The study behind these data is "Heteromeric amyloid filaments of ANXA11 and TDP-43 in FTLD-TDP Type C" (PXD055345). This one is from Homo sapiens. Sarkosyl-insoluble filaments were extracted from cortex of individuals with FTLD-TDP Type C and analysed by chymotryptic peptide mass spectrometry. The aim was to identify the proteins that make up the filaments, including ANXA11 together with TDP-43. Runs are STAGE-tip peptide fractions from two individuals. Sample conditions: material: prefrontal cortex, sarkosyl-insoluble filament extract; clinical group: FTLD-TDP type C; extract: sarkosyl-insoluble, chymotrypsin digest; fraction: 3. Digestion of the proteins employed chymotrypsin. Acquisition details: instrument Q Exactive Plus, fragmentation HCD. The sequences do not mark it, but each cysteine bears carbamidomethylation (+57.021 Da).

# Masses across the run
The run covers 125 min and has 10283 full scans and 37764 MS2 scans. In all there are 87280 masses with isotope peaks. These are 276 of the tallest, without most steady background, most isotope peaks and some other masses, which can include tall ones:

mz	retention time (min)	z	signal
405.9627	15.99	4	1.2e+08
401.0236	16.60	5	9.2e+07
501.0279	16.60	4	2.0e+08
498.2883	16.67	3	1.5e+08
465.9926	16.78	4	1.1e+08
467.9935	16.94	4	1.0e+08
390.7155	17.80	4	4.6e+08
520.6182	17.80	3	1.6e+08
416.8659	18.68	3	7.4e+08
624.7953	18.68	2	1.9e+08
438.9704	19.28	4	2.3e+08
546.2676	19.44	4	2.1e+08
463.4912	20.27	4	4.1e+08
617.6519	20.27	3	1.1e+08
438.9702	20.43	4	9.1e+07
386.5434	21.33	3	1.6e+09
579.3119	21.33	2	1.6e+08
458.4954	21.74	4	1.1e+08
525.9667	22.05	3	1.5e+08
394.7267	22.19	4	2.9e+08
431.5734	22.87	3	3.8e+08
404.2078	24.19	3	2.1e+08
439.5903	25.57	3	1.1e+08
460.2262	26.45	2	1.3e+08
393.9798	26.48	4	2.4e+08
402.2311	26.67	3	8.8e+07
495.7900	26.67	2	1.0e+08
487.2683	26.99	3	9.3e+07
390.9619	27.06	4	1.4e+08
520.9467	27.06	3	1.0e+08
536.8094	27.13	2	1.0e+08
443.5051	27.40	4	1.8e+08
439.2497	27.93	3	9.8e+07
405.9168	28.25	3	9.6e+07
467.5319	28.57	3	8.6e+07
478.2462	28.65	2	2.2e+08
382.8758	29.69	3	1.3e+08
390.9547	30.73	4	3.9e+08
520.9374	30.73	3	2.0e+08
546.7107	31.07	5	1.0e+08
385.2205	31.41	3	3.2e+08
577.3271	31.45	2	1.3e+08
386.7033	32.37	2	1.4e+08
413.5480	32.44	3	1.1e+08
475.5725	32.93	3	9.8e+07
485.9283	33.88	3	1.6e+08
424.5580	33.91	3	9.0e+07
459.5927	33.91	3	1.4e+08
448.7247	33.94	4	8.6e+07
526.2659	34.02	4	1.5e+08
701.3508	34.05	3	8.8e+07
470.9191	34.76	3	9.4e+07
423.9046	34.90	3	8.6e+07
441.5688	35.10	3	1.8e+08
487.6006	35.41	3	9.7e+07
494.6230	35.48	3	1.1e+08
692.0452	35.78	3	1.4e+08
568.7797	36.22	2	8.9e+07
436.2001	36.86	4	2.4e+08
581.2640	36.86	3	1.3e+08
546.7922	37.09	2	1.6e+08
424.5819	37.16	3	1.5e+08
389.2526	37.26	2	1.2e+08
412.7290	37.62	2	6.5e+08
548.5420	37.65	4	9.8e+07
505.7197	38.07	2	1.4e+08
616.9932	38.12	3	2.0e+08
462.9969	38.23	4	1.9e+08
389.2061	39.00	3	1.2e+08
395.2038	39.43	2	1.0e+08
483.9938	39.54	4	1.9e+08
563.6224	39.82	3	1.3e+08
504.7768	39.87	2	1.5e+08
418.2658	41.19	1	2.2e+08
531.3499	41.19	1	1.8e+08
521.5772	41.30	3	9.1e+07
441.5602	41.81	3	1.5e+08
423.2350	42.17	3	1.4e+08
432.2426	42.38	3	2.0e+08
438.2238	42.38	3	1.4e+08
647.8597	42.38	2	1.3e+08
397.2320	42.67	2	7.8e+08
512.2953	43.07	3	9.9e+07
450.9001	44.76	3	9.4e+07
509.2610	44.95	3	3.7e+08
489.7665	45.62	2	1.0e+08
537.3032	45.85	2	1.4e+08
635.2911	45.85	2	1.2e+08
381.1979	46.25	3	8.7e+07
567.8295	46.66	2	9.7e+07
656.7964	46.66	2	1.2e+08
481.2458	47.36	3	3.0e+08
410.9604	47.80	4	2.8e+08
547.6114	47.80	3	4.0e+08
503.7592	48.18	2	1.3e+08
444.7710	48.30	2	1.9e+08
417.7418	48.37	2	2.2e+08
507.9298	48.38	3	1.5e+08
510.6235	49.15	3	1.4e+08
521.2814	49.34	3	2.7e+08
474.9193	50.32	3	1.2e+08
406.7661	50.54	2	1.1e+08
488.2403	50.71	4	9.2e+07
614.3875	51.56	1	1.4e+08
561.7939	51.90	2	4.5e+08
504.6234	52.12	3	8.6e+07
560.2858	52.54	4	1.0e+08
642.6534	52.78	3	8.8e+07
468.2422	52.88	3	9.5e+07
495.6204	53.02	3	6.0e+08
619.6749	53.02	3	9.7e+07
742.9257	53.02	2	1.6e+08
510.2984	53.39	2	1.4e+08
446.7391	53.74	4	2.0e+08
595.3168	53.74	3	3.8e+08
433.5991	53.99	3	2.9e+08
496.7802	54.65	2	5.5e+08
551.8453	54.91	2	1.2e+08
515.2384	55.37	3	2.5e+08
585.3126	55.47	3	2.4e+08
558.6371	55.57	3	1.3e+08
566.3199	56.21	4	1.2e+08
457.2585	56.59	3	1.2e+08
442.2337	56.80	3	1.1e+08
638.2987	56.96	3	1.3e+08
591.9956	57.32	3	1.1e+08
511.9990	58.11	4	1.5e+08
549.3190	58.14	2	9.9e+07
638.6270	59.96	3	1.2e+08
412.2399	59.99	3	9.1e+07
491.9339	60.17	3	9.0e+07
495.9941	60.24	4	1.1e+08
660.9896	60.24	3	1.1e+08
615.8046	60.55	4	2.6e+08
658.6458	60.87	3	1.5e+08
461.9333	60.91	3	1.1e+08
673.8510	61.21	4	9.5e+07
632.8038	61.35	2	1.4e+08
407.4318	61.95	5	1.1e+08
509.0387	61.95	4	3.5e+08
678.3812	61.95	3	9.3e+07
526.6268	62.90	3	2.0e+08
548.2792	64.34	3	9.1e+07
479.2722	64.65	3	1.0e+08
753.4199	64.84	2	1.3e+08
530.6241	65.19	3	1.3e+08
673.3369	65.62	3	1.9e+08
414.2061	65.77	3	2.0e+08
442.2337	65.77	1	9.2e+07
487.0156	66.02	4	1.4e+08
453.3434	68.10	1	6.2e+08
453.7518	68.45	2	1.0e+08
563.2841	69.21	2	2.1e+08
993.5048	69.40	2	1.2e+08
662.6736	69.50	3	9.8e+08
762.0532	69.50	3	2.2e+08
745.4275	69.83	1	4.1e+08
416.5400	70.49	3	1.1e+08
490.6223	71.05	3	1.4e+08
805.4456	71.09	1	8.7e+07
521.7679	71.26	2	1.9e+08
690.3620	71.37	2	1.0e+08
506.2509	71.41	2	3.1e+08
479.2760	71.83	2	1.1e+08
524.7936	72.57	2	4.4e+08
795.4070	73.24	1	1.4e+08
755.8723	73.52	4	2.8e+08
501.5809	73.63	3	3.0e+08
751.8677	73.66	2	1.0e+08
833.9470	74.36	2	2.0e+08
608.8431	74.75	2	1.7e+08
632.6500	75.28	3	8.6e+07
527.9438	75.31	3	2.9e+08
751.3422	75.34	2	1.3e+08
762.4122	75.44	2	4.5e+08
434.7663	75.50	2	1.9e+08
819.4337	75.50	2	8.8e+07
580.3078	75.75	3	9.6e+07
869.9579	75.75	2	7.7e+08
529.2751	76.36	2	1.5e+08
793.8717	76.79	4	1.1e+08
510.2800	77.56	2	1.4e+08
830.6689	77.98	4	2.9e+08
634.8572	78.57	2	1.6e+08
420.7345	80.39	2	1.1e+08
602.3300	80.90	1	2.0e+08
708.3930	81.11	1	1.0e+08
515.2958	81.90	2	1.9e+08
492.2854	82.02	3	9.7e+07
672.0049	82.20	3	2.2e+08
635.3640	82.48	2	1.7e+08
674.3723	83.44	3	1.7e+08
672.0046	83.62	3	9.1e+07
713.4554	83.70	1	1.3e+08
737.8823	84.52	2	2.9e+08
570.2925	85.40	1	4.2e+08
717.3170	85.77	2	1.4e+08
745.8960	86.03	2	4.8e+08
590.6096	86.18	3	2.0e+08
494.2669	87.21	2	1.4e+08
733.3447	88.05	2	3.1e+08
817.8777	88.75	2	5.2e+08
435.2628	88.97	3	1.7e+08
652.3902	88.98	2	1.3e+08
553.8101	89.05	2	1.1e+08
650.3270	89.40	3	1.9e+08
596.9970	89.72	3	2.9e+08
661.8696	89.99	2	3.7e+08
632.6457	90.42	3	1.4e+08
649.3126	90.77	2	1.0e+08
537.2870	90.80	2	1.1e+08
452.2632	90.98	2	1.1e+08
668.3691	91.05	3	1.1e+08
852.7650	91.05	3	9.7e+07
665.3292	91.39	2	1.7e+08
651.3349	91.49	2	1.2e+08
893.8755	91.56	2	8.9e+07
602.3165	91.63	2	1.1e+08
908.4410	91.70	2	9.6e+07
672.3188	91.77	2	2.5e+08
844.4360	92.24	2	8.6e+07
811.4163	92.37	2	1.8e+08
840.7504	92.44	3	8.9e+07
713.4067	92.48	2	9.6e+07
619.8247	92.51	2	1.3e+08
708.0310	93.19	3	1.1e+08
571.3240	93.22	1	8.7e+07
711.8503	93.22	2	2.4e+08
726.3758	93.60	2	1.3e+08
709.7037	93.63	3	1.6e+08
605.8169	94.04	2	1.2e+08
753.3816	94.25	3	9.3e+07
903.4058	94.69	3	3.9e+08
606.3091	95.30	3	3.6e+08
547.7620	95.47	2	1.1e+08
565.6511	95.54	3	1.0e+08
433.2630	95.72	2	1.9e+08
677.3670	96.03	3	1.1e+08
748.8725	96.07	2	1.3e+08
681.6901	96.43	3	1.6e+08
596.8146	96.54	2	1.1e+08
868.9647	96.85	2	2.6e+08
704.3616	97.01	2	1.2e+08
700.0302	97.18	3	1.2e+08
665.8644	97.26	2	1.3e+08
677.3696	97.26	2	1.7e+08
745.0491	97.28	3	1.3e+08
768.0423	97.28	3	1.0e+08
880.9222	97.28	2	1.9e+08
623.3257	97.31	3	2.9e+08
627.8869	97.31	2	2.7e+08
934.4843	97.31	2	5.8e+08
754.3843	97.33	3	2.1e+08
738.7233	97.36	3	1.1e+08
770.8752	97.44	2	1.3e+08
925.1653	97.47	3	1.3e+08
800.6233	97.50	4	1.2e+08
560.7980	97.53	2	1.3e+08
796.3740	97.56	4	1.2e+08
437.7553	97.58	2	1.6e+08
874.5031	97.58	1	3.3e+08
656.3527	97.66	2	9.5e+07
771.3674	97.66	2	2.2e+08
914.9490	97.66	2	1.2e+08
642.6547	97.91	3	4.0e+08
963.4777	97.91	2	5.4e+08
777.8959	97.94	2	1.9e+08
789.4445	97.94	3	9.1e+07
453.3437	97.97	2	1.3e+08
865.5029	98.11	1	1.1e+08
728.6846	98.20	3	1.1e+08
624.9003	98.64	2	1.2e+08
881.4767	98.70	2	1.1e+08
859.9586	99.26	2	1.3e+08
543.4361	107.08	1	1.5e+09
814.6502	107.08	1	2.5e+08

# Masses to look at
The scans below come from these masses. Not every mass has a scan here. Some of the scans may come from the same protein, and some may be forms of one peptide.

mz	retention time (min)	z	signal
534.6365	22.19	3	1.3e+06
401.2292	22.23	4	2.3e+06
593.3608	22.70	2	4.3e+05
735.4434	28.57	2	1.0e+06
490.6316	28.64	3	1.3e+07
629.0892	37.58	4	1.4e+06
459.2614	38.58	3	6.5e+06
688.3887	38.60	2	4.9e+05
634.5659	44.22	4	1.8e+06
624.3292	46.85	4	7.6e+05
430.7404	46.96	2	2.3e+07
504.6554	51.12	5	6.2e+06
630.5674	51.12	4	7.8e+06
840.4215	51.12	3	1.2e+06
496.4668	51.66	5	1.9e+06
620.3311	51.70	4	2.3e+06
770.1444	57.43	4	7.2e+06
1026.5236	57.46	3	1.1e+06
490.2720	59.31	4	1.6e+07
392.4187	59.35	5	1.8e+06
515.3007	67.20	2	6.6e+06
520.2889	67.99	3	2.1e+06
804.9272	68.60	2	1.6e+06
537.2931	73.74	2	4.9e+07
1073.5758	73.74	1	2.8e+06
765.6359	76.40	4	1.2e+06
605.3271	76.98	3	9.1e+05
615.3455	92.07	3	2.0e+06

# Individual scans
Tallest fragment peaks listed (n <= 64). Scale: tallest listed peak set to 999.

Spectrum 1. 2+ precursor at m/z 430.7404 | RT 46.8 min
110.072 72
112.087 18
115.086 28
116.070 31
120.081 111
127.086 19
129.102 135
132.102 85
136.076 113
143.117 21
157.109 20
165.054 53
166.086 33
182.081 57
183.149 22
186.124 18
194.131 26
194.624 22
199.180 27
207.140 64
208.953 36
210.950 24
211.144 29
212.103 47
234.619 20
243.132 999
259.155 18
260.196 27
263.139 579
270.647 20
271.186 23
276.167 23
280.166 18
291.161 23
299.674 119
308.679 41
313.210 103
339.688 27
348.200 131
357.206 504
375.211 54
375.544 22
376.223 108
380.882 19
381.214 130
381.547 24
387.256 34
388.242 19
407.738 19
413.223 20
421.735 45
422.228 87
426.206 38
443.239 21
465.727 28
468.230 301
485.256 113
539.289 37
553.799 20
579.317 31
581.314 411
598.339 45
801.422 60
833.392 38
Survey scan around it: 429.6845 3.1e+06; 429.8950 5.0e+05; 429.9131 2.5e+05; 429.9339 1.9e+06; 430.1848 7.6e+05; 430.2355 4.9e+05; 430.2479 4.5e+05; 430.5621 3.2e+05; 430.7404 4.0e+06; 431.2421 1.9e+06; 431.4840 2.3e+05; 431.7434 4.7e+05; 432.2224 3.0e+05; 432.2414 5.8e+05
Fragment ions:
ion	m/z
y1 +F	166.086
y2 +P	263.139
y3 +L	376.223
b2 +RR	313.210
b4 +GD	485.256
b4++	243.132
b5 +L	598.339
b5++	299.674
b6++ +P	348.200
b4-NH3	468.230
b4-NH3++	234.619
b5-NH3	581.314
b5-NH3++	291.161
b6-NH3++	339.688
precursor-H2O++	421.735
precursor-NH3++	422.228
int. LP-CO	183.149
int. LP	211.144
Imm-R-NH3	112.087
Imm-F	120.081
Best candidate: RRGDLPF, probability 95%

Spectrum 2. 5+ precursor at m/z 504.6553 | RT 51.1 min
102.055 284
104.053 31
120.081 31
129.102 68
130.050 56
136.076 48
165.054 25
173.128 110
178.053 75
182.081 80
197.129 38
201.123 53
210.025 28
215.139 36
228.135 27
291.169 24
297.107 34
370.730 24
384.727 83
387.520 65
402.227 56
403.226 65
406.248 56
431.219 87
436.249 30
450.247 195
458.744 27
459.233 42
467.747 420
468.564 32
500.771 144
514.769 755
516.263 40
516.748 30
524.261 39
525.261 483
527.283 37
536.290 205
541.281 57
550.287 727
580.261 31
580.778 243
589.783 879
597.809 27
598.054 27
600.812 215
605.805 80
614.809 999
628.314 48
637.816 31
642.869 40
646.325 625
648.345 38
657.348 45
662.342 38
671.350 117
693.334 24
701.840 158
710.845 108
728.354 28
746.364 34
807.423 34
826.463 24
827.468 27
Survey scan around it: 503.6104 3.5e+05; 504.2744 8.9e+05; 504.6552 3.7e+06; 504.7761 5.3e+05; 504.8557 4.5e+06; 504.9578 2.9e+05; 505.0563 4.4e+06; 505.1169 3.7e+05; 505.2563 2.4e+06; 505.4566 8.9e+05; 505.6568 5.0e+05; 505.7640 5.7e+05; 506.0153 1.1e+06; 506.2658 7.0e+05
Fragment ions:
ion	m/z
y6++	403.226
y7++ +E	467.747
y8++ +D	525.261
y9++ +E	589.783
y10++ +L	646.325
y10+++	431.219
y11++ +E	710.845
y12++ +A	746.364
b6++	384.727
b7++ +M	450.247
b8++ +E	514.769
b9++ +A	550.287
b10++ +E	614.809
b11++ +L	671.350
y7-H2O++	458.744
y7-NH3++	459.233
y8-NH3++	516.748
y9-H2O++	580.778
y10-NH3++	637.816
y11-H2O++	701.840
b2-NH3++	120.081
b9-H2O++	541.281
b10-H2O++	605.805
b11-H2O++	662.342
int. QV	228.135
int. VREM	516.263
Imm-E	102.055
Imm-M	104.053
Best candidate: VRQVREMEAELEDERKQRSM, probability 90%

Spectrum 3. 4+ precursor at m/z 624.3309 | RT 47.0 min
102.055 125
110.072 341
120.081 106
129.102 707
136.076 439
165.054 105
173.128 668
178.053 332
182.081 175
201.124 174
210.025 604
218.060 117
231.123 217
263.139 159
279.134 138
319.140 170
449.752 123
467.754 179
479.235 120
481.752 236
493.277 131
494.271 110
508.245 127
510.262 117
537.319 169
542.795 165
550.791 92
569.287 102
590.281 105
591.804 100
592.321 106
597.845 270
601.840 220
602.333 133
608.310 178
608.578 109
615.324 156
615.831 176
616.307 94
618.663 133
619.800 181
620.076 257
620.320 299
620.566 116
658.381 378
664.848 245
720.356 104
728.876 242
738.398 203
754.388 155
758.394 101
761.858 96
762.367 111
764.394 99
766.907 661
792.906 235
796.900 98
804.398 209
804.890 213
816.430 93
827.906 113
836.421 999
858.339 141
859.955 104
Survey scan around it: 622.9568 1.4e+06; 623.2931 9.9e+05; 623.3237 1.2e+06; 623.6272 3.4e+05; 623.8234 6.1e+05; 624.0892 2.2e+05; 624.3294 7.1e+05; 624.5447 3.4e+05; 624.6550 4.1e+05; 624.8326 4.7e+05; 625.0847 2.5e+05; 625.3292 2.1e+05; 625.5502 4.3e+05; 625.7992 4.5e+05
Fragment ions:
ion	m/z
y9++	537.319
y10++ +E	601.840
y11++ +L	658.381
y12++ +C	738.398
y13++ +G	766.907
y15++ +SV	859.955
b2++ +KK	129.102
b8++	481.752
b9++ +G	510.262
b10++ +C	590.281
b13++ +LET	761.858
b13+++	508.245
precursor-NH3++++	620.076
Imm-E	102.055
Best candidate: KKKM(ox)EDSVGCLETAEEVKRKL, probability 90%

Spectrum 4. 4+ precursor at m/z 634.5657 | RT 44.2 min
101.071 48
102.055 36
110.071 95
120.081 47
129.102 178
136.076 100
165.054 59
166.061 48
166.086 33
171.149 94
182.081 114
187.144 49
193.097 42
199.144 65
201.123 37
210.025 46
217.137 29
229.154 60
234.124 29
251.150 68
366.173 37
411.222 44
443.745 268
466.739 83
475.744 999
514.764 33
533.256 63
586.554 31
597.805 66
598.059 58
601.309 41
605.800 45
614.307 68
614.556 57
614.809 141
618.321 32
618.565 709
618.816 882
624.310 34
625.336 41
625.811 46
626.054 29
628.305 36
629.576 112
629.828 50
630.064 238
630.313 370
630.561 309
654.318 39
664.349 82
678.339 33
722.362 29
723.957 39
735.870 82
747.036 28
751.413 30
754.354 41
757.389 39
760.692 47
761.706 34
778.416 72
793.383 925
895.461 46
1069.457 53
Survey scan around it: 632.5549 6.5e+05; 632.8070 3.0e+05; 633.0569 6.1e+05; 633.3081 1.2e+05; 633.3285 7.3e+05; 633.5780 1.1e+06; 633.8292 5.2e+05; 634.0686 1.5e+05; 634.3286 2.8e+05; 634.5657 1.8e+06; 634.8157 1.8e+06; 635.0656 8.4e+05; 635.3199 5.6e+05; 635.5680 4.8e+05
Relative to scan 2, the neutral mass is about 15.99 Da heavier. Recurring here: scan 2's b8++ and b10++. Shifted by that mass, divided by the ion's charge: scan 2's y6++ to 411.222, y7++ to 475.744, y8++ to 533.256, y10++ to 654.318, y12++ to 754.354.
Fragment ions:
ion	m/z
y6++	411.222
y7++ +E	475.744
y8++ +D	533.256
y10++ +LE	654.318
y12++ +AE	754.354
y18+++	760.692
b8++	514.764
b10++ +AE	614.809
b12++ +LE	735.870
b13++ +D	793.383
b15+++ +ER	624.310
y7-CH4SO++	443.745
y7-H2O++	466.739
y12-CH4SO++	722.362
b2-NH3++	120.081
b6-NH3	751.413
b10-H2O++	605.800
precursor-CH4SO++++	618.565
precursor-H2O++++	630.064
precursor-NH3++++	630.313
Imm-Q	101.071
Imm-E	102.055
precursor-CH4SO++++ iso1	618.816
precursor-NH3++++ iso1	630.561
Best candidate: VRQVREMEAELEDERKQRSM(ox), probability 90%

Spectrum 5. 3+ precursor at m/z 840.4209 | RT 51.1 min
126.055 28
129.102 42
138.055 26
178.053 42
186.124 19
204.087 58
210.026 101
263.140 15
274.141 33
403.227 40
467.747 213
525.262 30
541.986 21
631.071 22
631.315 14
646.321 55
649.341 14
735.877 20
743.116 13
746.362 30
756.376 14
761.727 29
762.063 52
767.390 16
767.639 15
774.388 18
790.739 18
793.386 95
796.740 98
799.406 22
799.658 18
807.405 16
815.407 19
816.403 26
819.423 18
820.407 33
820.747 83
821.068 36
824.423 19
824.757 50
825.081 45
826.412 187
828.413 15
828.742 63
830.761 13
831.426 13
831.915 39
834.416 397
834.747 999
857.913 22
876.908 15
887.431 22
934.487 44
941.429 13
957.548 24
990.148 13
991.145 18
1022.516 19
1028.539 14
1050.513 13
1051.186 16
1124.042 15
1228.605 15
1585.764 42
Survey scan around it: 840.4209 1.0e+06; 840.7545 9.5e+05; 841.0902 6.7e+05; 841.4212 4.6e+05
The same neutral mass as scan 2, in a different charge state and at about the same time. The peaks in common include that scan's y6++, y7++, y8++, y10++ and y12++.
Fragment ions:
ion	m/z
y5	649.341
y6++ +R	403.227
y7 +E	934.487
y7++	467.747
y8++ +D	525.262
y10++ +LE	646.321
y12++ +AE	746.362
b8	1028.539
b10 +AE	1228.605
b12++ +LE	735.877
b13 +D	1585.764
b13++	793.386
b14++ +E	857.913
y18-NH3++	1124.042
precursor-H2O+++	834.416
precursor-NH3+++	834.747
Best candidate: VRQVREMEAELEDERKQRSM, probability 90%

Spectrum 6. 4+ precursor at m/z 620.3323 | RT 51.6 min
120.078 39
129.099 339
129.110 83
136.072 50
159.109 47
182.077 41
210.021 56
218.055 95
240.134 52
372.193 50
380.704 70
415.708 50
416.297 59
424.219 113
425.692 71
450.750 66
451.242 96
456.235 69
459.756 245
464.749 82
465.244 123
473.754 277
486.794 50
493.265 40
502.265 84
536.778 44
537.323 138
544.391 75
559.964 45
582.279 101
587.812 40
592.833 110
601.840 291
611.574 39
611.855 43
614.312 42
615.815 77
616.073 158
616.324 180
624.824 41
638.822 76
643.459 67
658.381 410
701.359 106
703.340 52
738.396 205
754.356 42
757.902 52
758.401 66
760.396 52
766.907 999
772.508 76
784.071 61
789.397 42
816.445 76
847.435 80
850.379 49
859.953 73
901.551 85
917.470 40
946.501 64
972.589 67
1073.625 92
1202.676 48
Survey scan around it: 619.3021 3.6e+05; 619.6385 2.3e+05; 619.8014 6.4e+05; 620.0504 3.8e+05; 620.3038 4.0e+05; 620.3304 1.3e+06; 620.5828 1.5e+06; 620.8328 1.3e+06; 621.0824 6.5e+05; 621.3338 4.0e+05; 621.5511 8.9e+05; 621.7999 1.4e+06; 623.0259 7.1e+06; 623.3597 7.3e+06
Relative to scan 3, the neutral mass is about 15.99 Da lighter. The peaks in common include that scan's y9++, y10++, y11++, y12++, y13++ and y15++. Shifted by that mass, divided by the ion's charge: that scan's b8++ to 473.754, b9++ to 502.265, b10++ to 582.279.
Fragment ions:
ion	m/z
y3 +RKL	416.297
y4 +K	544.391
y5 +V	643.459
y6 +E	772.508
y7 +E	901.551
y8 +A	972.589
y8++	486.794
y9 +T	1073.625
y9++	537.323
y10 +E	1202.676
y10++	601.840
y11++ +L	658.381
y12++ +C	738.396
y13++ +G	766.907
y14++ +V	816.445
y15++ +S	859.953
y16++ +D	917.470
y20+++	784.071
b6	760.396
b6++	380.704
b7 +S	847.435
b7++	424.219
b8 +V	946.501
b8++	473.754
b9++ +G	502.265
b10++ +C	582.279
b11++ +L	638.822
b12++ +E	703.340
y10-H2O++	592.833
y13-H2O++	757.902
y13-NH3++	758.401
b6-NH3++	372.193
b7-NH3++	415.708
b8-H2O++	464.749
b8-NH3++	465.244
b9-H2O++	493.265
precursor-NH3++++	616.073
precursor-NH3++++ iso1	616.324
Best candidate: KKKMEDSVGCLETAEEVKRKL, probability 99%

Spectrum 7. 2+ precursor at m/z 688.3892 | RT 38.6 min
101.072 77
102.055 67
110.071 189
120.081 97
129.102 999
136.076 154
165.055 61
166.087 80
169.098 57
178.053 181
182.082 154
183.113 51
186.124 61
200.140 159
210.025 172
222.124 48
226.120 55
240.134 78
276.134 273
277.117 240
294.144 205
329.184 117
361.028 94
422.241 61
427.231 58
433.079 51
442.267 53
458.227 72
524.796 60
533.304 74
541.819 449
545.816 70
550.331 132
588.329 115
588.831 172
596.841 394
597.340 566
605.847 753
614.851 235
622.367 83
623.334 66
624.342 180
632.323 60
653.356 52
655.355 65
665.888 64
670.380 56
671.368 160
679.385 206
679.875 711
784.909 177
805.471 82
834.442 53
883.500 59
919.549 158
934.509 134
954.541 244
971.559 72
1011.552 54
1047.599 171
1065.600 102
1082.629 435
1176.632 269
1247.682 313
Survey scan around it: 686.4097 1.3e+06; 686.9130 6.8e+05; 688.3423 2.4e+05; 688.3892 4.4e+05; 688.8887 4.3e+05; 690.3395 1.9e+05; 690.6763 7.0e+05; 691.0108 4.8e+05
Fragment ions:
ion	m/z
y1 +F	166.087
y2 +Q	294.144
y3 +K	422.241
y6 +RLN	805.471
y7 +E	934.509
y8 +L	1047.599
y9 +E	1176.632
y9++	588.831
y10 +A	1247.682
y10++	624.342
b2 +KA	200.140
b3 +E	329.184
b4 +L	442.267
b8	954.541
b9 +K	1082.629
b9++	541.819
b10++ +Q	605.847
y2-H2O	276.134
y2-NH3	277.117
b2-NH3	183.113
b9-NH3	1065.600
b9-NH3++	533.304
b10-H2O++	596.841
b10-NH3++	597.340
precursor-H2O++	679.385
precursor-NH3++	679.875
Imm-Q	101.072
Imm-E	102.055
Imm-F	120.081
Best candidate: KAELERLNKQF, probability 99%

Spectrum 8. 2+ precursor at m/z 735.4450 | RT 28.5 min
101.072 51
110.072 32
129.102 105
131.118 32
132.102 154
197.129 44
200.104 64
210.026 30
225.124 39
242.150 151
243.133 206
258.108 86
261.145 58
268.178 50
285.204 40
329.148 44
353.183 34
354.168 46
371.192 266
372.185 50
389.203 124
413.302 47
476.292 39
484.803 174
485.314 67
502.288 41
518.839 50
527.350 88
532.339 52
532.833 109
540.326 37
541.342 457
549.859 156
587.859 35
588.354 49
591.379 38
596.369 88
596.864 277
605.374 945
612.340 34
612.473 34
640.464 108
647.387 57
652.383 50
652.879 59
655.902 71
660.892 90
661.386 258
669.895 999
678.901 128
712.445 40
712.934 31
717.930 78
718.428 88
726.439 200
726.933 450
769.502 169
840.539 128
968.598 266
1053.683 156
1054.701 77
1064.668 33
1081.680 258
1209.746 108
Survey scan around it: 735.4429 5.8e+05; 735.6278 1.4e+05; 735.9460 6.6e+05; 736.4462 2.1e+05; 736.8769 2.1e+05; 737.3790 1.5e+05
Fragment ions:
ion	m/z
y1 +L	132.102
y2 +E	261.145
y3 +Q	389.203
y4 +L	502.288
b2 +KR	285.204
b3 +K	413.302
b5 +KV	640.464
b6 +E	769.502
b7 +A	840.539
b8 +Q	968.598
b8++	484.803
b9 +L	1081.680
b9++	541.342
b10 +Q	1209.746
b10++	605.374
b11++ +E	669.895
y2-H2O	243.133
y3-H2O	371.192
y5-H2O	612.340
b2-NH3	268.178
b8-NH3++	476.292
b9-NH3	1064.668
b9-H2O++	532.339
b9-NH3++	532.833
b10-H2O++	596.369
b10-NH3++	596.864
b11-H2O++	660.892
b11-NH3++	661.386
a9	1053.683
precursor-H2O++	726.439
precursor-NH3++	726.933
int. AQ	200.104
int. QL	242.150
int. QE	258.108
int. EAQ	329.148
Imm-Q	101.072
Best candidate: KRKKVEAQLQEL, probability 99%

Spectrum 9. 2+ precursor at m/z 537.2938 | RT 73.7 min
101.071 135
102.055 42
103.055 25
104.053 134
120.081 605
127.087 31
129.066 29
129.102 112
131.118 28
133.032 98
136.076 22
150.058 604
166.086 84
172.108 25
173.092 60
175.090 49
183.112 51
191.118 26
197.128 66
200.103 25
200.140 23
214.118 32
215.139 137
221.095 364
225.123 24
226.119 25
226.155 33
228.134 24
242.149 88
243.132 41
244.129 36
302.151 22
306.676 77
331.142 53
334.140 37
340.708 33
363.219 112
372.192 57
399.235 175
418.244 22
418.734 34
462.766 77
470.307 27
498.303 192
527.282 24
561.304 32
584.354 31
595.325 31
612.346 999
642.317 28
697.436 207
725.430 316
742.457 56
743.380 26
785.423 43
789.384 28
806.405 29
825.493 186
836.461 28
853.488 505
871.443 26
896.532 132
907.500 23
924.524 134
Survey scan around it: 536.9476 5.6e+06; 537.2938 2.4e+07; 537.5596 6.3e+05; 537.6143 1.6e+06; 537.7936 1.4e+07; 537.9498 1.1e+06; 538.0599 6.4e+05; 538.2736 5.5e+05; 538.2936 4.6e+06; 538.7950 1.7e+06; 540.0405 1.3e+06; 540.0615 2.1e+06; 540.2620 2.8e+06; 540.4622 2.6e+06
Fragment ions:
ion	m/z
y1 +M	150.058
y2 +A	221.095
b3 +RLE	399.235
b4 +V	498.303
b5 +N	612.346
b5++	306.676
b6 +L	725.430
b6++	363.219
b7 +Q	853.488
b8 +A	924.524
b8++	462.766
y3-H2O	331.142
b5-NH3	595.325
b7-NH3	836.461
b7-H2O++	418.244
b7-NH3++	418.734
b8-NH3	907.500
a4	470.307
a5	584.354
a6	697.436
a7	825.493
a8	896.532
int. QA-CO	172.108
int. QA	200.103
int. NL-CO	200.140
int. VN	214.118
int. LE-CO	215.139
int. LE-H2O	225.123
int. NL	228.134
int. LQ	242.149
int. LE	243.132
Imm-Q	101.071
Imm-E	102.055
Imm-M	104.053
Best candidate: RLEVNLQAM, probability 99%

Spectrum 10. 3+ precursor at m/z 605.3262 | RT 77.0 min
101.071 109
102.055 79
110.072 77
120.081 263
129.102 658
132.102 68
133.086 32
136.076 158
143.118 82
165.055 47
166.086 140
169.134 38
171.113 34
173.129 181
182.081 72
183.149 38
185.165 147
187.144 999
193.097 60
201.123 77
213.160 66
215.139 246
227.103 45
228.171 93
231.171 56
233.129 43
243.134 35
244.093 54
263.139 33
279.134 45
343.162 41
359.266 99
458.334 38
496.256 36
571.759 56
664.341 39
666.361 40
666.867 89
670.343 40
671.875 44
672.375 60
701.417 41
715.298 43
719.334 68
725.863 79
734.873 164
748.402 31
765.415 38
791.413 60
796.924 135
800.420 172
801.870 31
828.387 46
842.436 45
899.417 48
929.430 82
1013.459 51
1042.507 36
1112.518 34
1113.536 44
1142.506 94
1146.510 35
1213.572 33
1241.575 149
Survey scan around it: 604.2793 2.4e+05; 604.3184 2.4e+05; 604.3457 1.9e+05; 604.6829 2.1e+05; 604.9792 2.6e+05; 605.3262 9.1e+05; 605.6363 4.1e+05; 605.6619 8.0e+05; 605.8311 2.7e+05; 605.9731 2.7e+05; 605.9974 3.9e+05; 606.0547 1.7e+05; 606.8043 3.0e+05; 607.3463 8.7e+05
Fragment ions:
ion	m/z
y1 +L	132.102
y2 +V	231.171
y3 +K	359.266
y4 +V	458.334
y6 +NE	701.417
y14++	800.420
b2 +TL	215.139
b8	929.430
b9 +L	1042.507
y2-H2O	213.160
y14-H2O++	791.413
a2	187.144
int. NEV	343.162
Imm-E	102.055
Best candidate: TLENERGELANEVKVL, probability 99%

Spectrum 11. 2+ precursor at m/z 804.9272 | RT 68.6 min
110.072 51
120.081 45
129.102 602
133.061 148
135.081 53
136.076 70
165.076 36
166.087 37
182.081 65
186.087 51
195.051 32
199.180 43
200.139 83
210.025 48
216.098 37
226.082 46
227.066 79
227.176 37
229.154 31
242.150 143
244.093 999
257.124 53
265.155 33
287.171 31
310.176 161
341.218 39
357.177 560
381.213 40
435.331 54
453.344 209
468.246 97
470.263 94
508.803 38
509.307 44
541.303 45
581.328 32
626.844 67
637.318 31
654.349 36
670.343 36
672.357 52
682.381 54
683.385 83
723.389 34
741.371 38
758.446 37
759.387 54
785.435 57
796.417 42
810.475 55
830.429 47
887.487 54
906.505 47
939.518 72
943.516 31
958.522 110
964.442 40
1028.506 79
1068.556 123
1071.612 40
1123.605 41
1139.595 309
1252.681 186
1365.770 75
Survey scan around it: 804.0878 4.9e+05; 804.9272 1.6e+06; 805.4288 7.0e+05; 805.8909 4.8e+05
Fragment ions:
ion	m/z
y1 +Y	182.081
y2 +K	310.176
y3 +A	381.213
y4 +S	468.246
y5 +I	581.328
y6 +T	682.381
y7 +K	810.475
y8 +E	939.518
y9 +E	1068.556
y10 +A	1139.595
y11 +L	1252.681
y11++	626.844
y12 +L	1365.770
y12++	683.385
b2 +DQ	244.093
b3 +L	357.177
b4 +L	470.263
b5 +A	541.303
b6 +E	670.343
b2-H2O	226.082
b2-NH3	227.066
b10-H2O	1123.605
a2	216.098
precursor-NH3++	796.417
int. LL-CO	199.180
int. AK	200.139
int. LL	227.176
int. QL	242.150
int. SAK	287.171
Imm-Y	136.076
Best candidate: DQLLAEEKTISAKY, probability 99%

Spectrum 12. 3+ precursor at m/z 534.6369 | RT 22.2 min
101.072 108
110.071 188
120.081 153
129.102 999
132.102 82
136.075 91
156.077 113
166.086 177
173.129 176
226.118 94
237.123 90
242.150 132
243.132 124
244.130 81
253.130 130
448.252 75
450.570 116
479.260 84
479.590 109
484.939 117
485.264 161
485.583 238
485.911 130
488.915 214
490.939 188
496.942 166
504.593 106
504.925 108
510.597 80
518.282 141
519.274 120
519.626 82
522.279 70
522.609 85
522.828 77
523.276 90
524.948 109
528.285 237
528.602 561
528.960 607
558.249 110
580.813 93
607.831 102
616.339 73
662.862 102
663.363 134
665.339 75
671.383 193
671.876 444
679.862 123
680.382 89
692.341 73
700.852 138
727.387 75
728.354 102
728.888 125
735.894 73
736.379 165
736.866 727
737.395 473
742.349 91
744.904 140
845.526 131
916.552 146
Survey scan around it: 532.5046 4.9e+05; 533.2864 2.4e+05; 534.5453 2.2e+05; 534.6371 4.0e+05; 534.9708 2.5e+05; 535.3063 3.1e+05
Fragment ions:
ion	m/z
y1 +L	132.102
y7	845.526
y8 +A	916.552
y9++ +K	522.828
y13++	737.395
b2 +KD	244.130
b5 +QAD	558.249
b11++	607.831
b12++ +K	671.876
b13++ +Q	735.894
y2-H2O	242.150
y2-NH3	243.132
y12-NH3++	671.383
y13-NH3++	728.888
b2-H2O	226.118
b12-H2O++	662.862
b12-NH3++	663.363
b13-NH3++	727.387
precursor-NH3+++	528.960
Imm-Q	101.072
Best candidate: KDQADKASTRLKQL, probability 99%

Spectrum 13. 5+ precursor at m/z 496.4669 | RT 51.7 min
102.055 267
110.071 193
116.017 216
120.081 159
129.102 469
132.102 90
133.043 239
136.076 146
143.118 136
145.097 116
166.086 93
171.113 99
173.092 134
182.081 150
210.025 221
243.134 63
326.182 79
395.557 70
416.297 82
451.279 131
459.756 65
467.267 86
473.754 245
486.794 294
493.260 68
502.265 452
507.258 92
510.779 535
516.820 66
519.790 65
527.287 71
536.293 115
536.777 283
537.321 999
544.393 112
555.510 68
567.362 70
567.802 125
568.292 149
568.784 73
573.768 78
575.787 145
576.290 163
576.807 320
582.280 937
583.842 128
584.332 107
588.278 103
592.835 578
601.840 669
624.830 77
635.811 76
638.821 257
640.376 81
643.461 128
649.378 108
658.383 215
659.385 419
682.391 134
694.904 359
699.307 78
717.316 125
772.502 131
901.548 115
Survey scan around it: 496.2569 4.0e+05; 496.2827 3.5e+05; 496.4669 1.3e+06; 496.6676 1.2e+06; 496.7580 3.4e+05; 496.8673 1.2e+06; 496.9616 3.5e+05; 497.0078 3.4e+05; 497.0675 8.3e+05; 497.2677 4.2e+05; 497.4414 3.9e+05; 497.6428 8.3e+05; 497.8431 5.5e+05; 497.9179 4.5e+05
Same neutral mass as scan 6, in a different charge state and at about the same time. The peaks in common include scan 6's y4, y5, y6, y7, y8++, y9++, y10++ and y11++.
Fragment ions:
ion	m/z
y1 +L	132.102
y3 +RK	416.297
y4 +K	544.393
y5 +V	643.461
y6 +E	772.502
y7 +E	901.548
y7++	451.279
y8++ +A	486.794
y9++ +T	537.321
y10++ +E	601.840
y11++ +L	658.383
b2++ +KK	129.102
b8++	473.754
b9++ +G	502.265
b10++ +C	582.280
b11++ +L	638.821
y10-H2O++	592.835
y11-H2O++	649.378
b9-H2O++	493.260
b10-NH3++	573.768
int. TA-CO	145.097
int. TA	173.092
int. LE	243.134
Imm-E	102.055
Imm-C(cam)	133.043
Best candidate: KKKMEDSVGCLETAEEVKRKL, probability 99%

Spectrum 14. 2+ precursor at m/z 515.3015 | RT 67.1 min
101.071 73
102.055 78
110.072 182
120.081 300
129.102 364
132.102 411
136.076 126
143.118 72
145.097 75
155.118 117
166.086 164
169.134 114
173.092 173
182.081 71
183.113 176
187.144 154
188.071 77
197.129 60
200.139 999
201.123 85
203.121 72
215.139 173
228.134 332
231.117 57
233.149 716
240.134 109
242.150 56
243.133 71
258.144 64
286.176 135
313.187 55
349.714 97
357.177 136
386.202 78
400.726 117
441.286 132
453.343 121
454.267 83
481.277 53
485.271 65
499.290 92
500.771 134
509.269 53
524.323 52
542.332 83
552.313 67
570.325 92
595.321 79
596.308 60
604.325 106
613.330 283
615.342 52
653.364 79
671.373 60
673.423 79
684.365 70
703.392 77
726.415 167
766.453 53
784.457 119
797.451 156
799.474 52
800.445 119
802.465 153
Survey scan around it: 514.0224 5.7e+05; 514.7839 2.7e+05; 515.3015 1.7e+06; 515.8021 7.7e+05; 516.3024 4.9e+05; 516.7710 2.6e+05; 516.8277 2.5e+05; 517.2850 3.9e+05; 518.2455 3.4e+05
Fragment ions:
ion	m/z
y1 +L	132.102
y2 +T	233.149
y6	673.423
y7 +E	802.465
b2 +NL	228.134
b3 +E	357.177
b4 +K	485.271
b5 +Q	613.330
b6 +I	726.415
b7 +A	797.451
y2-H2O	215.139
y3-H2O	286.176
y7-H2O	784.457
b5-H2O	595.321
b5-NH3	596.308
a2	200.139
int. AT-CO	145.097
int. AT	173.092
int. EK-H2O	240.134
int. QI	242.150
int. LE	243.133
int. EK	258.144
int. QIA	313.187
int. EKQ	386.202
int. LEKQ	499.290
Imm-Q	101.071
Imm-E	102.055
Best candidate: NLEKQIATL, probability 99%

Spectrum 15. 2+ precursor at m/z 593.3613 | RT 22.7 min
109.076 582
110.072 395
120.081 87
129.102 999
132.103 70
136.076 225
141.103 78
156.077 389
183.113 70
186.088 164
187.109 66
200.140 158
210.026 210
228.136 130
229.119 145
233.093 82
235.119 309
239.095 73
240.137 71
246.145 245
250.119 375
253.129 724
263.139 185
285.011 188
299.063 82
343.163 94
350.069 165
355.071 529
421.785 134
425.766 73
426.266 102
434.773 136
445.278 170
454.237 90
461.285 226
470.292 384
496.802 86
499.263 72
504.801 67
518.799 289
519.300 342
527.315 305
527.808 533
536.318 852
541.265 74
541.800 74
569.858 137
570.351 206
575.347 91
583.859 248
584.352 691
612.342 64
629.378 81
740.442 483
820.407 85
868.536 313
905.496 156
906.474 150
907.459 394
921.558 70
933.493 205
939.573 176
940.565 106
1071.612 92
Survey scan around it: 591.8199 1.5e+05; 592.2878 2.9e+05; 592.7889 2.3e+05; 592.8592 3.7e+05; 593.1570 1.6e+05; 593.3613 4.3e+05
Fragment ions:
ion	m/z
y1 +L	132.103
y2 +N	246.145
y4 +KA	445.278
y7++ +RLK	421.785
y9 +ND	1071.612
y9++	536.318
b2 +IN	228.136
b3 +D	343.163
b4 +R	499.263
b5 +L	612.342
b6 +K	740.442
b7 +K	868.536
b7++	434.773
b8 +A	939.573
b8++	470.292
b9++ +N	527.315
y2-NH3	229.119
y8-NH3	940.565
y9-NH3++	527.808
b7-H2O++	425.766
b7-NH3++	426.266
b8-H2O	921.558
b8-H2O++	461.285
b9-NH3++	518.799
a2	200.140
precursor-H2O++	583.859
precursor-NH3++	584.352
int. AN	186.088
b9-NH3++ iso1	519.300
Best candidate: INDRLKKANL with an M+1 precursor, probability 99%

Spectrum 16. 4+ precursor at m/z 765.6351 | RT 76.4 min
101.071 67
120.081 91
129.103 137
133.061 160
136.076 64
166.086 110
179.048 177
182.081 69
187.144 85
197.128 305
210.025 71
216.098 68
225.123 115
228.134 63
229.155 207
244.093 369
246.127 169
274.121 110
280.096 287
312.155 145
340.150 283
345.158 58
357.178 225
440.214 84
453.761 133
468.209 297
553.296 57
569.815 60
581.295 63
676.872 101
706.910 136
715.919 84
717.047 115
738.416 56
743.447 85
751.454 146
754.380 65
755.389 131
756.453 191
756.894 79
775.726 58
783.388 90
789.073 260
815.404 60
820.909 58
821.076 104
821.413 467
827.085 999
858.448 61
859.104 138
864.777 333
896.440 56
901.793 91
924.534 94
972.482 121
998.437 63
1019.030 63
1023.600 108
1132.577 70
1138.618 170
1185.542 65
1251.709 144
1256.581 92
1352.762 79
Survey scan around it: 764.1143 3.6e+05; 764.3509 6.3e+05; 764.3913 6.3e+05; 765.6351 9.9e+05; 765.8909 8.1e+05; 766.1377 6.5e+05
Fragment ions:
ion	m/z
y7	858.448
y8 +N	972.482
y18+++	717.047
y19++ +D	1132.577
y19+++	755.389
y20+++ +T	789.073
y21+++ +N	827.085
y22+++ +I	864.777
b2 +(pyro)-QI	225.123
b3 +D	340.150
b4 +Q	468.209
b5 +I	581.295
y15-NH3++	896.440
a2	197.128
a3	312.155
a4	440.214
a5	553.296
int. IDQ	357.178
Imm-Q	101.071
Best candidate: (pyro)-QIDQINTDLNLERSHAQKNENARQQL, probability 90%

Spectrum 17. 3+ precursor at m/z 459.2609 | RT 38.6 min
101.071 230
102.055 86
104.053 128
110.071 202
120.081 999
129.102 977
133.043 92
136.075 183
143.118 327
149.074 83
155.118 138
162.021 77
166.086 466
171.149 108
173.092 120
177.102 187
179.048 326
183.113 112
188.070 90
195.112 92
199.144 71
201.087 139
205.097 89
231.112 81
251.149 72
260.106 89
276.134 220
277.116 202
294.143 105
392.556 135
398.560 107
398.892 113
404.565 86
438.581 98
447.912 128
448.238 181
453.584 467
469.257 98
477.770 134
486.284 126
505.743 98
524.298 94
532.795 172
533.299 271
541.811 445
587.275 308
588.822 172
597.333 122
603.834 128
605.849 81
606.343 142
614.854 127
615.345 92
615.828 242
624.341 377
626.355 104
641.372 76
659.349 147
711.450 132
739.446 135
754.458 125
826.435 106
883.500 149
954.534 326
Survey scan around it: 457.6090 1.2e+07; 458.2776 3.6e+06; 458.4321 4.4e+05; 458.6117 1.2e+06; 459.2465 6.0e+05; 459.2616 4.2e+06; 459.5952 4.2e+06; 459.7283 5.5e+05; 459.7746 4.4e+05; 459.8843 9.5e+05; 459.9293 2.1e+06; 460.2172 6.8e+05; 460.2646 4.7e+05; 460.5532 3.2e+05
Same neutral mass as scan 7, at another charge and at about the same time. Recurring here: scan 7's b8, b9++, b10++, y1, y2, y9++ and y10++.
Fragment ions:
ion	m/z
y1 +F	166.086
y2 +Q	294.143
y8++	524.298
y9++ +E	588.822
y10++ +A	624.341
b8	954.534
b8++	477.770
b9++ +K	541.811
b10++ +Q	605.849
y2-H2O	276.134
y2-NH3	277.116
y10-H2O++	615.345
y10-NH3++	615.828
b2-NH3	183.113
b8-NH3++	469.257
b9-NH3++	533.299
b10-NH3++	597.333
precursor-NH3+++	453.584
int. AE-CO	173.092
int. AE	201.087
Imm-Q	101.071
Imm-E	102.055
Imm-F	120.081
Best candidate: KAELERLNKQF, probability 99%

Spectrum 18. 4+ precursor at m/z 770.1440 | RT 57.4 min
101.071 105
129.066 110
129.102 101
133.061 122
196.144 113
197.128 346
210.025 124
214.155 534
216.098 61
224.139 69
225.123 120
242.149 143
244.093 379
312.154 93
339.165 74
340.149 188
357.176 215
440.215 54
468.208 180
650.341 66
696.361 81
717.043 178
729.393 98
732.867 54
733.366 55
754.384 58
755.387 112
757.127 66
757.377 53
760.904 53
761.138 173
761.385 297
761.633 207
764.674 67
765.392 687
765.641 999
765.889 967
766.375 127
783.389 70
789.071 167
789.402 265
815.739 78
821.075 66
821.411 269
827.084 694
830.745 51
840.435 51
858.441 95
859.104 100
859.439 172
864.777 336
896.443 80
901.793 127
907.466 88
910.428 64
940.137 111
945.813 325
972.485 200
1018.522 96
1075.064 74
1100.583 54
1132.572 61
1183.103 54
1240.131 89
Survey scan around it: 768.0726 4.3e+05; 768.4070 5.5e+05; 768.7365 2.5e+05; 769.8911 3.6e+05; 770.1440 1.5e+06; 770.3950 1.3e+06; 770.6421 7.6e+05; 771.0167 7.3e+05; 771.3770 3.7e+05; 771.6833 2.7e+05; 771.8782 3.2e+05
Fragment ions:
ion	m/z
y6	729.393
y7 +E	858.441
y8 +N	972.485
y9 +K	1100.583
y11++ +AQ	650.341
y14++ +RSH	840.435
y17++ +NLE	1018.522
y18++ +L	1075.064
y18+++	717.043
y19++ +D	1132.572
y19+++	755.387
y20++ +T	1183.103
y20+++	789.071
y21++ +N	1240.131
y21+++	827.084
y22+++ +I	864.777
y23+++ +Q	907.466
y24+++ +D	945.813
b2 +QI	242.149
b3 +D	357.176
b20+++	783.389
b21+++ +N	821.411
y15-NH3++	896.443
b2-H2O	224.139
b2-NH3	225.123
b3-H2O	339.165
b3-NH3	340.149
b4-NH3	468.208
b8-H2O	910.428
a1	101.071
a2	214.155
precursor-H2O++++	765.392
precursor-NH3++++	765.641
int. NT	216.098
int. DQ	244.093
precursor-NH3++++ iso1	765.889
y20+++ iso1	789.402
y7 iso1	859.439
Best candidate: QIDQINTDLNLERSHAQKNENARQQL with an M+1 precursor, probability 99%

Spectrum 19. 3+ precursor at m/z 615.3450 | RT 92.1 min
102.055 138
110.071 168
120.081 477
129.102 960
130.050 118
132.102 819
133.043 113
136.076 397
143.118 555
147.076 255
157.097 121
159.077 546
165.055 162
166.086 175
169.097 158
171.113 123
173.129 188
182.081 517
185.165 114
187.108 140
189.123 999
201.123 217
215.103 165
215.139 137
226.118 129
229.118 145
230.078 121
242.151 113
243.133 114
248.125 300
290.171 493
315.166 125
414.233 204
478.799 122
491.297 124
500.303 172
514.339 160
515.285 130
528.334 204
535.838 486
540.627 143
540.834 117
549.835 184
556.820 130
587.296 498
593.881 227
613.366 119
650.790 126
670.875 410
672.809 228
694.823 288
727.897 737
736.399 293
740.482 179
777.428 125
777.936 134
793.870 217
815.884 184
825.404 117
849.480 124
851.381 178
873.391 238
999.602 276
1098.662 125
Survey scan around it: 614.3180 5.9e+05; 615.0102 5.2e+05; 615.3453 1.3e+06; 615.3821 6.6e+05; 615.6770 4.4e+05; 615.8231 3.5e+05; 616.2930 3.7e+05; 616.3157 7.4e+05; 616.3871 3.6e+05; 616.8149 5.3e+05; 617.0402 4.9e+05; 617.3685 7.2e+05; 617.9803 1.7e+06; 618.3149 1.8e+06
Fragment ions:
ion	m/z
y1 +L	132.102
y2 +G	189.123
y3 +T	290.171
b3 +ADK	315.166
b4 +V	414.233
b5 +T	515.285
b10++	556.820
b11++ +L	613.366
b12++ +D	670.875
b13++ +N	727.897
b14++ +V	777.428
y2-H2O	171.113
a2	159.077
Imm-E	102.055
b14++ iso1	777.936
Best candidate: ADKVTKLQVELDNVTGL with an M+1 precursor, probability 99%

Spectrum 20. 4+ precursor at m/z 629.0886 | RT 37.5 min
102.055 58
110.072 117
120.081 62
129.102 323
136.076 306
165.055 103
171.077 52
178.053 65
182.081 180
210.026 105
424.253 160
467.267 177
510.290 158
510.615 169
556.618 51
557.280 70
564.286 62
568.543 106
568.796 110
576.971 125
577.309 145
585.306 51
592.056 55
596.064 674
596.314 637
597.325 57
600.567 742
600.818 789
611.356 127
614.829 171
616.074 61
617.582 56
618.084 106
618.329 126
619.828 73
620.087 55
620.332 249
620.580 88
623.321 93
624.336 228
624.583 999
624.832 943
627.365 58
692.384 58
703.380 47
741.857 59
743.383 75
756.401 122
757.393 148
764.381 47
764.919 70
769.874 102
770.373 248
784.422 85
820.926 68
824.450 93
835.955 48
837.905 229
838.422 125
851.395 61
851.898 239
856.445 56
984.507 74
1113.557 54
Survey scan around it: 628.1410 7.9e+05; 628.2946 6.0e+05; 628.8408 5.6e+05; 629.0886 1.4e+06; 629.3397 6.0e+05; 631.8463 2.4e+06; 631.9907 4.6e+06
Fragment ions:
ion	m/z
y11+++	424.253
y12+++ +E	467.267
y13++ +E	764.919
y15+++ +AE	576.971
y19+++	743.383
b6	784.422
b8 +AE	984.507
b9 +E	1113.557
b9++	557.280
y11-NH3++	627.365
y13-NH3++	756.401
y14-NH3++	820.926
y15-NH3++	856.445
precursor-H2O++++	624.336
precursor-NH3++++	624.583
Imm-E	102.055
y15+++ iso1	577.309
precursor-NH3++++ iso1	624.832
Best candidate: KRQLEEAEEEAQRANASRRKL with an M+1 precursor, probability 90%

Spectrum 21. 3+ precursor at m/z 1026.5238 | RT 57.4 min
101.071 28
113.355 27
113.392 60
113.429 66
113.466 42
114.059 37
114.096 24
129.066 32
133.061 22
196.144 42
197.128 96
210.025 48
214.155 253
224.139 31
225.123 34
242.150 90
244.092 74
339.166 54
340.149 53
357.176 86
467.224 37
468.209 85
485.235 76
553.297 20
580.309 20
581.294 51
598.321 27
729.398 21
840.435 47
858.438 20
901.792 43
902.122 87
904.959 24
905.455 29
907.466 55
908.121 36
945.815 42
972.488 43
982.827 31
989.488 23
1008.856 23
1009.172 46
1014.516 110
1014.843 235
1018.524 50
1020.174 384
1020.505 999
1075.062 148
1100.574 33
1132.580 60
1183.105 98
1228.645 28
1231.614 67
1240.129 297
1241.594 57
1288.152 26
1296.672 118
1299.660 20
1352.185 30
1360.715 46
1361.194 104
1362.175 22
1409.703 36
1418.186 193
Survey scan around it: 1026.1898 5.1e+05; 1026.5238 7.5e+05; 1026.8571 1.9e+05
Fragment ions:
ion	m/z
y6	729.398
y7 +E	858.438
y8 +N	972.488
y9 +K	1100.574
y10 +Q	1228.645
y11 +A	1299.660
y14++ +RSH	840.435
y15++ +E	904.959
y17++ +NL	1018.524
y18++ +L	1075.062
y19++ +D	1132.580
y20++ +T	1183.105
y21++ +N	1240.129
y22++ +I	1296.672
y23++ +Q	1360.715
y23+++	907.466
y24++ +D	1418.186
b2 +QI	242.150
b3 +D	357.176
b4 +Q	485.235
b5 +I	598.321
b21++	1231.614
y22-NH3++	1288.152
y23-NH3++	1352.185
y24-NH3++	1409.703
b2-H2O	224.139
b2-NH3	225.123
b3-H2O	339.166
b3-NH3	340.149
b4-H2O	467.224
b4-NH3	468.209
b5-H2O	580.309
b5-NH3	581.294
a1	101.071
a2	214.155
precursor-H2O+++	1020.174
precursor-NH3+++	1020.505
int. DQ	244.092
y15++ iso1	905.455
Best candidate: QIDQINTDLNLERSHAQKNENARQQL with an M+1 precursor, probability 99%

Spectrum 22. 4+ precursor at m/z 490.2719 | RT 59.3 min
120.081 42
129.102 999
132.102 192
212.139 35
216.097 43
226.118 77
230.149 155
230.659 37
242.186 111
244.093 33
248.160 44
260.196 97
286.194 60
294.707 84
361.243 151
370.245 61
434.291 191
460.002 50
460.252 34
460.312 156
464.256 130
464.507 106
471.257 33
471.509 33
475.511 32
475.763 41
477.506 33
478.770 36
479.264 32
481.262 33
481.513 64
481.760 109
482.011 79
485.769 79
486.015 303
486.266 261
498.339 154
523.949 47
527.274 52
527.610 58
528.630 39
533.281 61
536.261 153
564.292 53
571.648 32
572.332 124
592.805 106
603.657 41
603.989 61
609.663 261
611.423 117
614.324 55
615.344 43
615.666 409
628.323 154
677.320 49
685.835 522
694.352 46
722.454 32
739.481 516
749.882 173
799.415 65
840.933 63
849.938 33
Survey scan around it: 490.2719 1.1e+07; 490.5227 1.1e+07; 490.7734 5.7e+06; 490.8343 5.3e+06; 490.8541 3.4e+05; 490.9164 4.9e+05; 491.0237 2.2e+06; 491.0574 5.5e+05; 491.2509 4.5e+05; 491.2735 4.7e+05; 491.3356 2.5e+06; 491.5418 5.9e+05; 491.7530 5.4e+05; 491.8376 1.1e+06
Fragment ions:
ion	m/z
y1 +L	132.102
y2 +K	260.196
y3 +T	361.243
y4 +V	460.312
y4++	230.659
y5++ +K	294.707
y15+++	572.332
y16+++ +E	615.344
b2 +NE	244.093
b9++	536.261
b10++ +L	592.805
b11++ +A	628.323
b12++ +D	685.835
b13++ +K	749.882
b14++ +V	799.415
b14+++	533.281
b15++ +T	849.938
b16+++ +K	609.663
y5-NH3++	286.194
b12-NH3++	677.320
b15-H2O++	840.933
a2	216.097
precursor-H2O++++	485.769
precursor-NH3++++	486.015
int. TK-H2O	212.139
int. TK	230.149
int. VRTE	486.266
Best candidate: NEGERVRTELADKVTKL, probability 99%
Another precursor seems to contribute: IKQIPRIL (2+, m/z 490.83): b2 242.186, b3 370.245, y4 498.339, y5 611.423, y6 739.481

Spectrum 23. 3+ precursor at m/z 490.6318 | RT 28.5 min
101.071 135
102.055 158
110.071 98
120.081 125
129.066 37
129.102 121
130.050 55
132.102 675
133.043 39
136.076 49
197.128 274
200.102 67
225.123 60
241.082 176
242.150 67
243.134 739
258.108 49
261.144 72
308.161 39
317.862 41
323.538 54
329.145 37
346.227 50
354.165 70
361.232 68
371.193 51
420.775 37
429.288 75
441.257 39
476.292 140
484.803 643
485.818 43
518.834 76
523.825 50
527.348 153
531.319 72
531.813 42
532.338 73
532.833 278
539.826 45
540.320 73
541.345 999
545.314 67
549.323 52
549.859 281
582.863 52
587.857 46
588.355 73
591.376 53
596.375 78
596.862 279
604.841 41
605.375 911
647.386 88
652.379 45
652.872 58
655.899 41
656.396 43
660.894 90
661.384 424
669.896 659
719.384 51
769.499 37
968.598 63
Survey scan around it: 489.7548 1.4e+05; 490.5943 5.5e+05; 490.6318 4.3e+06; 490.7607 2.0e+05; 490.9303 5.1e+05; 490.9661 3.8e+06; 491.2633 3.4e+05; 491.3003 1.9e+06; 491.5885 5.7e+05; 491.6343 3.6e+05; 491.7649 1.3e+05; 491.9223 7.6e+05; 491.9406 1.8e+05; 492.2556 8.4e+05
Same neutral mass as scan 8, in a different charge state and at about the same time. Shared peaks include that scan's b6, b8, b8++, b9++, b10++, b11++, y1 and y2.
Fragment ions:
ion	m/z
y1 +L	132.102
y2 +E	261.144
b6	769.499
b7++ +A	420.775
b8 +Q	968.598
b8++	484.803
b9++ +L	541.345
b10++ +Q	605.375
b11++ +E	669.896
y2-H2O	243.134
y3-H2O	371.193
b8-NH3++	476.292
b9-H2O++	532.338
b9-NH3++	532.833
b10-H2O++	596.375
b10-NH3++	596.862
b11-H2O++	660.894
b11-NH3++	661.384
int. AQ	200.102
int. QL	242.150
int. QE	258.108
int. EAQ	329.145
Imm-Q	101.071
Imm-E	102.055
Best candidate: KRKKVEAQLQEL, probability 99%

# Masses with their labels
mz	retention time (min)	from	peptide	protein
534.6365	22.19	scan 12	KDQADKASTRLKQL	MYH9
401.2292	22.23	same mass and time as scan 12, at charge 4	KDQADKASTRLKQL	MYH9
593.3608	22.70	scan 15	INDRLKKANL with an M+1 precursor	MYH9
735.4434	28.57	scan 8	KRKKVEAQLQEL	MYH9
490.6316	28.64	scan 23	KRKKVEAQLQEL	MYH9
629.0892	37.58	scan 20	KRQLEEAEEEAQRANASRRKL with an M+1 precursor	MYH9
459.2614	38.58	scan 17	KAELERLNKQF	MYH9
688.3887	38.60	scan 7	KAELERLNKQF	MYH9
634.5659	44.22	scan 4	VRQVREMEAELEDERKQRSM(ox)	MYH9
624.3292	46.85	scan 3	KKKM(ox)EDSVGCLETAEEVKRKL	MYH9
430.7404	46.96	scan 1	RRGDLPF	MYH9
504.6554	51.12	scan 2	VRQVREMEAELEDERKQRSM	MYH9
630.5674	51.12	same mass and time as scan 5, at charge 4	VRQVREMEAELEDERKQRSM	MYH9
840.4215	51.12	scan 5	VRQVREMEAELEDERKQRSM	MYH9
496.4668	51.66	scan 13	KKKMEDSVGCLETAEEVKRKL	MYH9
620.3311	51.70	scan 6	KKKMEDSVGCLETAEEVKRKL	MYH9
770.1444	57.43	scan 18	QIDQINTDLNLERSHAQKNENARQQL with an M+1 precursor	MYH9
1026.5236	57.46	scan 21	QIDQINTDLNLERSHAQKNENARQQL with an M+1 precursor	MYH9
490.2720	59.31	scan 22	NEGERVRTELADKVTKL	MYH9
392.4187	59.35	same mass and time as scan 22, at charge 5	NEGERVRTELADKVTKL	MYH9
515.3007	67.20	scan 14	NLEKQIATL	MYH9
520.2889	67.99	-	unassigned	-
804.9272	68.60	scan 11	DQLLAEEKTISAKY	MYH9
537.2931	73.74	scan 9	RLEVNLQAM	MYH9
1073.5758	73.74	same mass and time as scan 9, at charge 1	RLEVNLQAM	MYH9
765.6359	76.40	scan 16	(pyro)-QIDQINTDLNLERSHAQKNENARQQL	MYH9
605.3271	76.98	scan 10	TLENERGELANEVKVL	MYH9
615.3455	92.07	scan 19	ADKVTKLQVELDNVTGL with an M+1 precursor	MYH9

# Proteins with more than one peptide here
- Scans 1, 2, 3, 4, 5, 6, 7, 8, 9, 10, 11, 12, 13, 14, 15, 16, 17, 18, 19, 20, 21, 22 and 23: 15 peptides of Myosin-9 (MYH9, P35579). These scans cover residues 1221-1236, 1246-1257, 1262-1288, 1354-1362, 1370-1390, 1447-1460, 1492-1502, 1557-1565, 1588-1607, 1748-1783, 1862-1896 and 1922-1928 of its 1960 residues.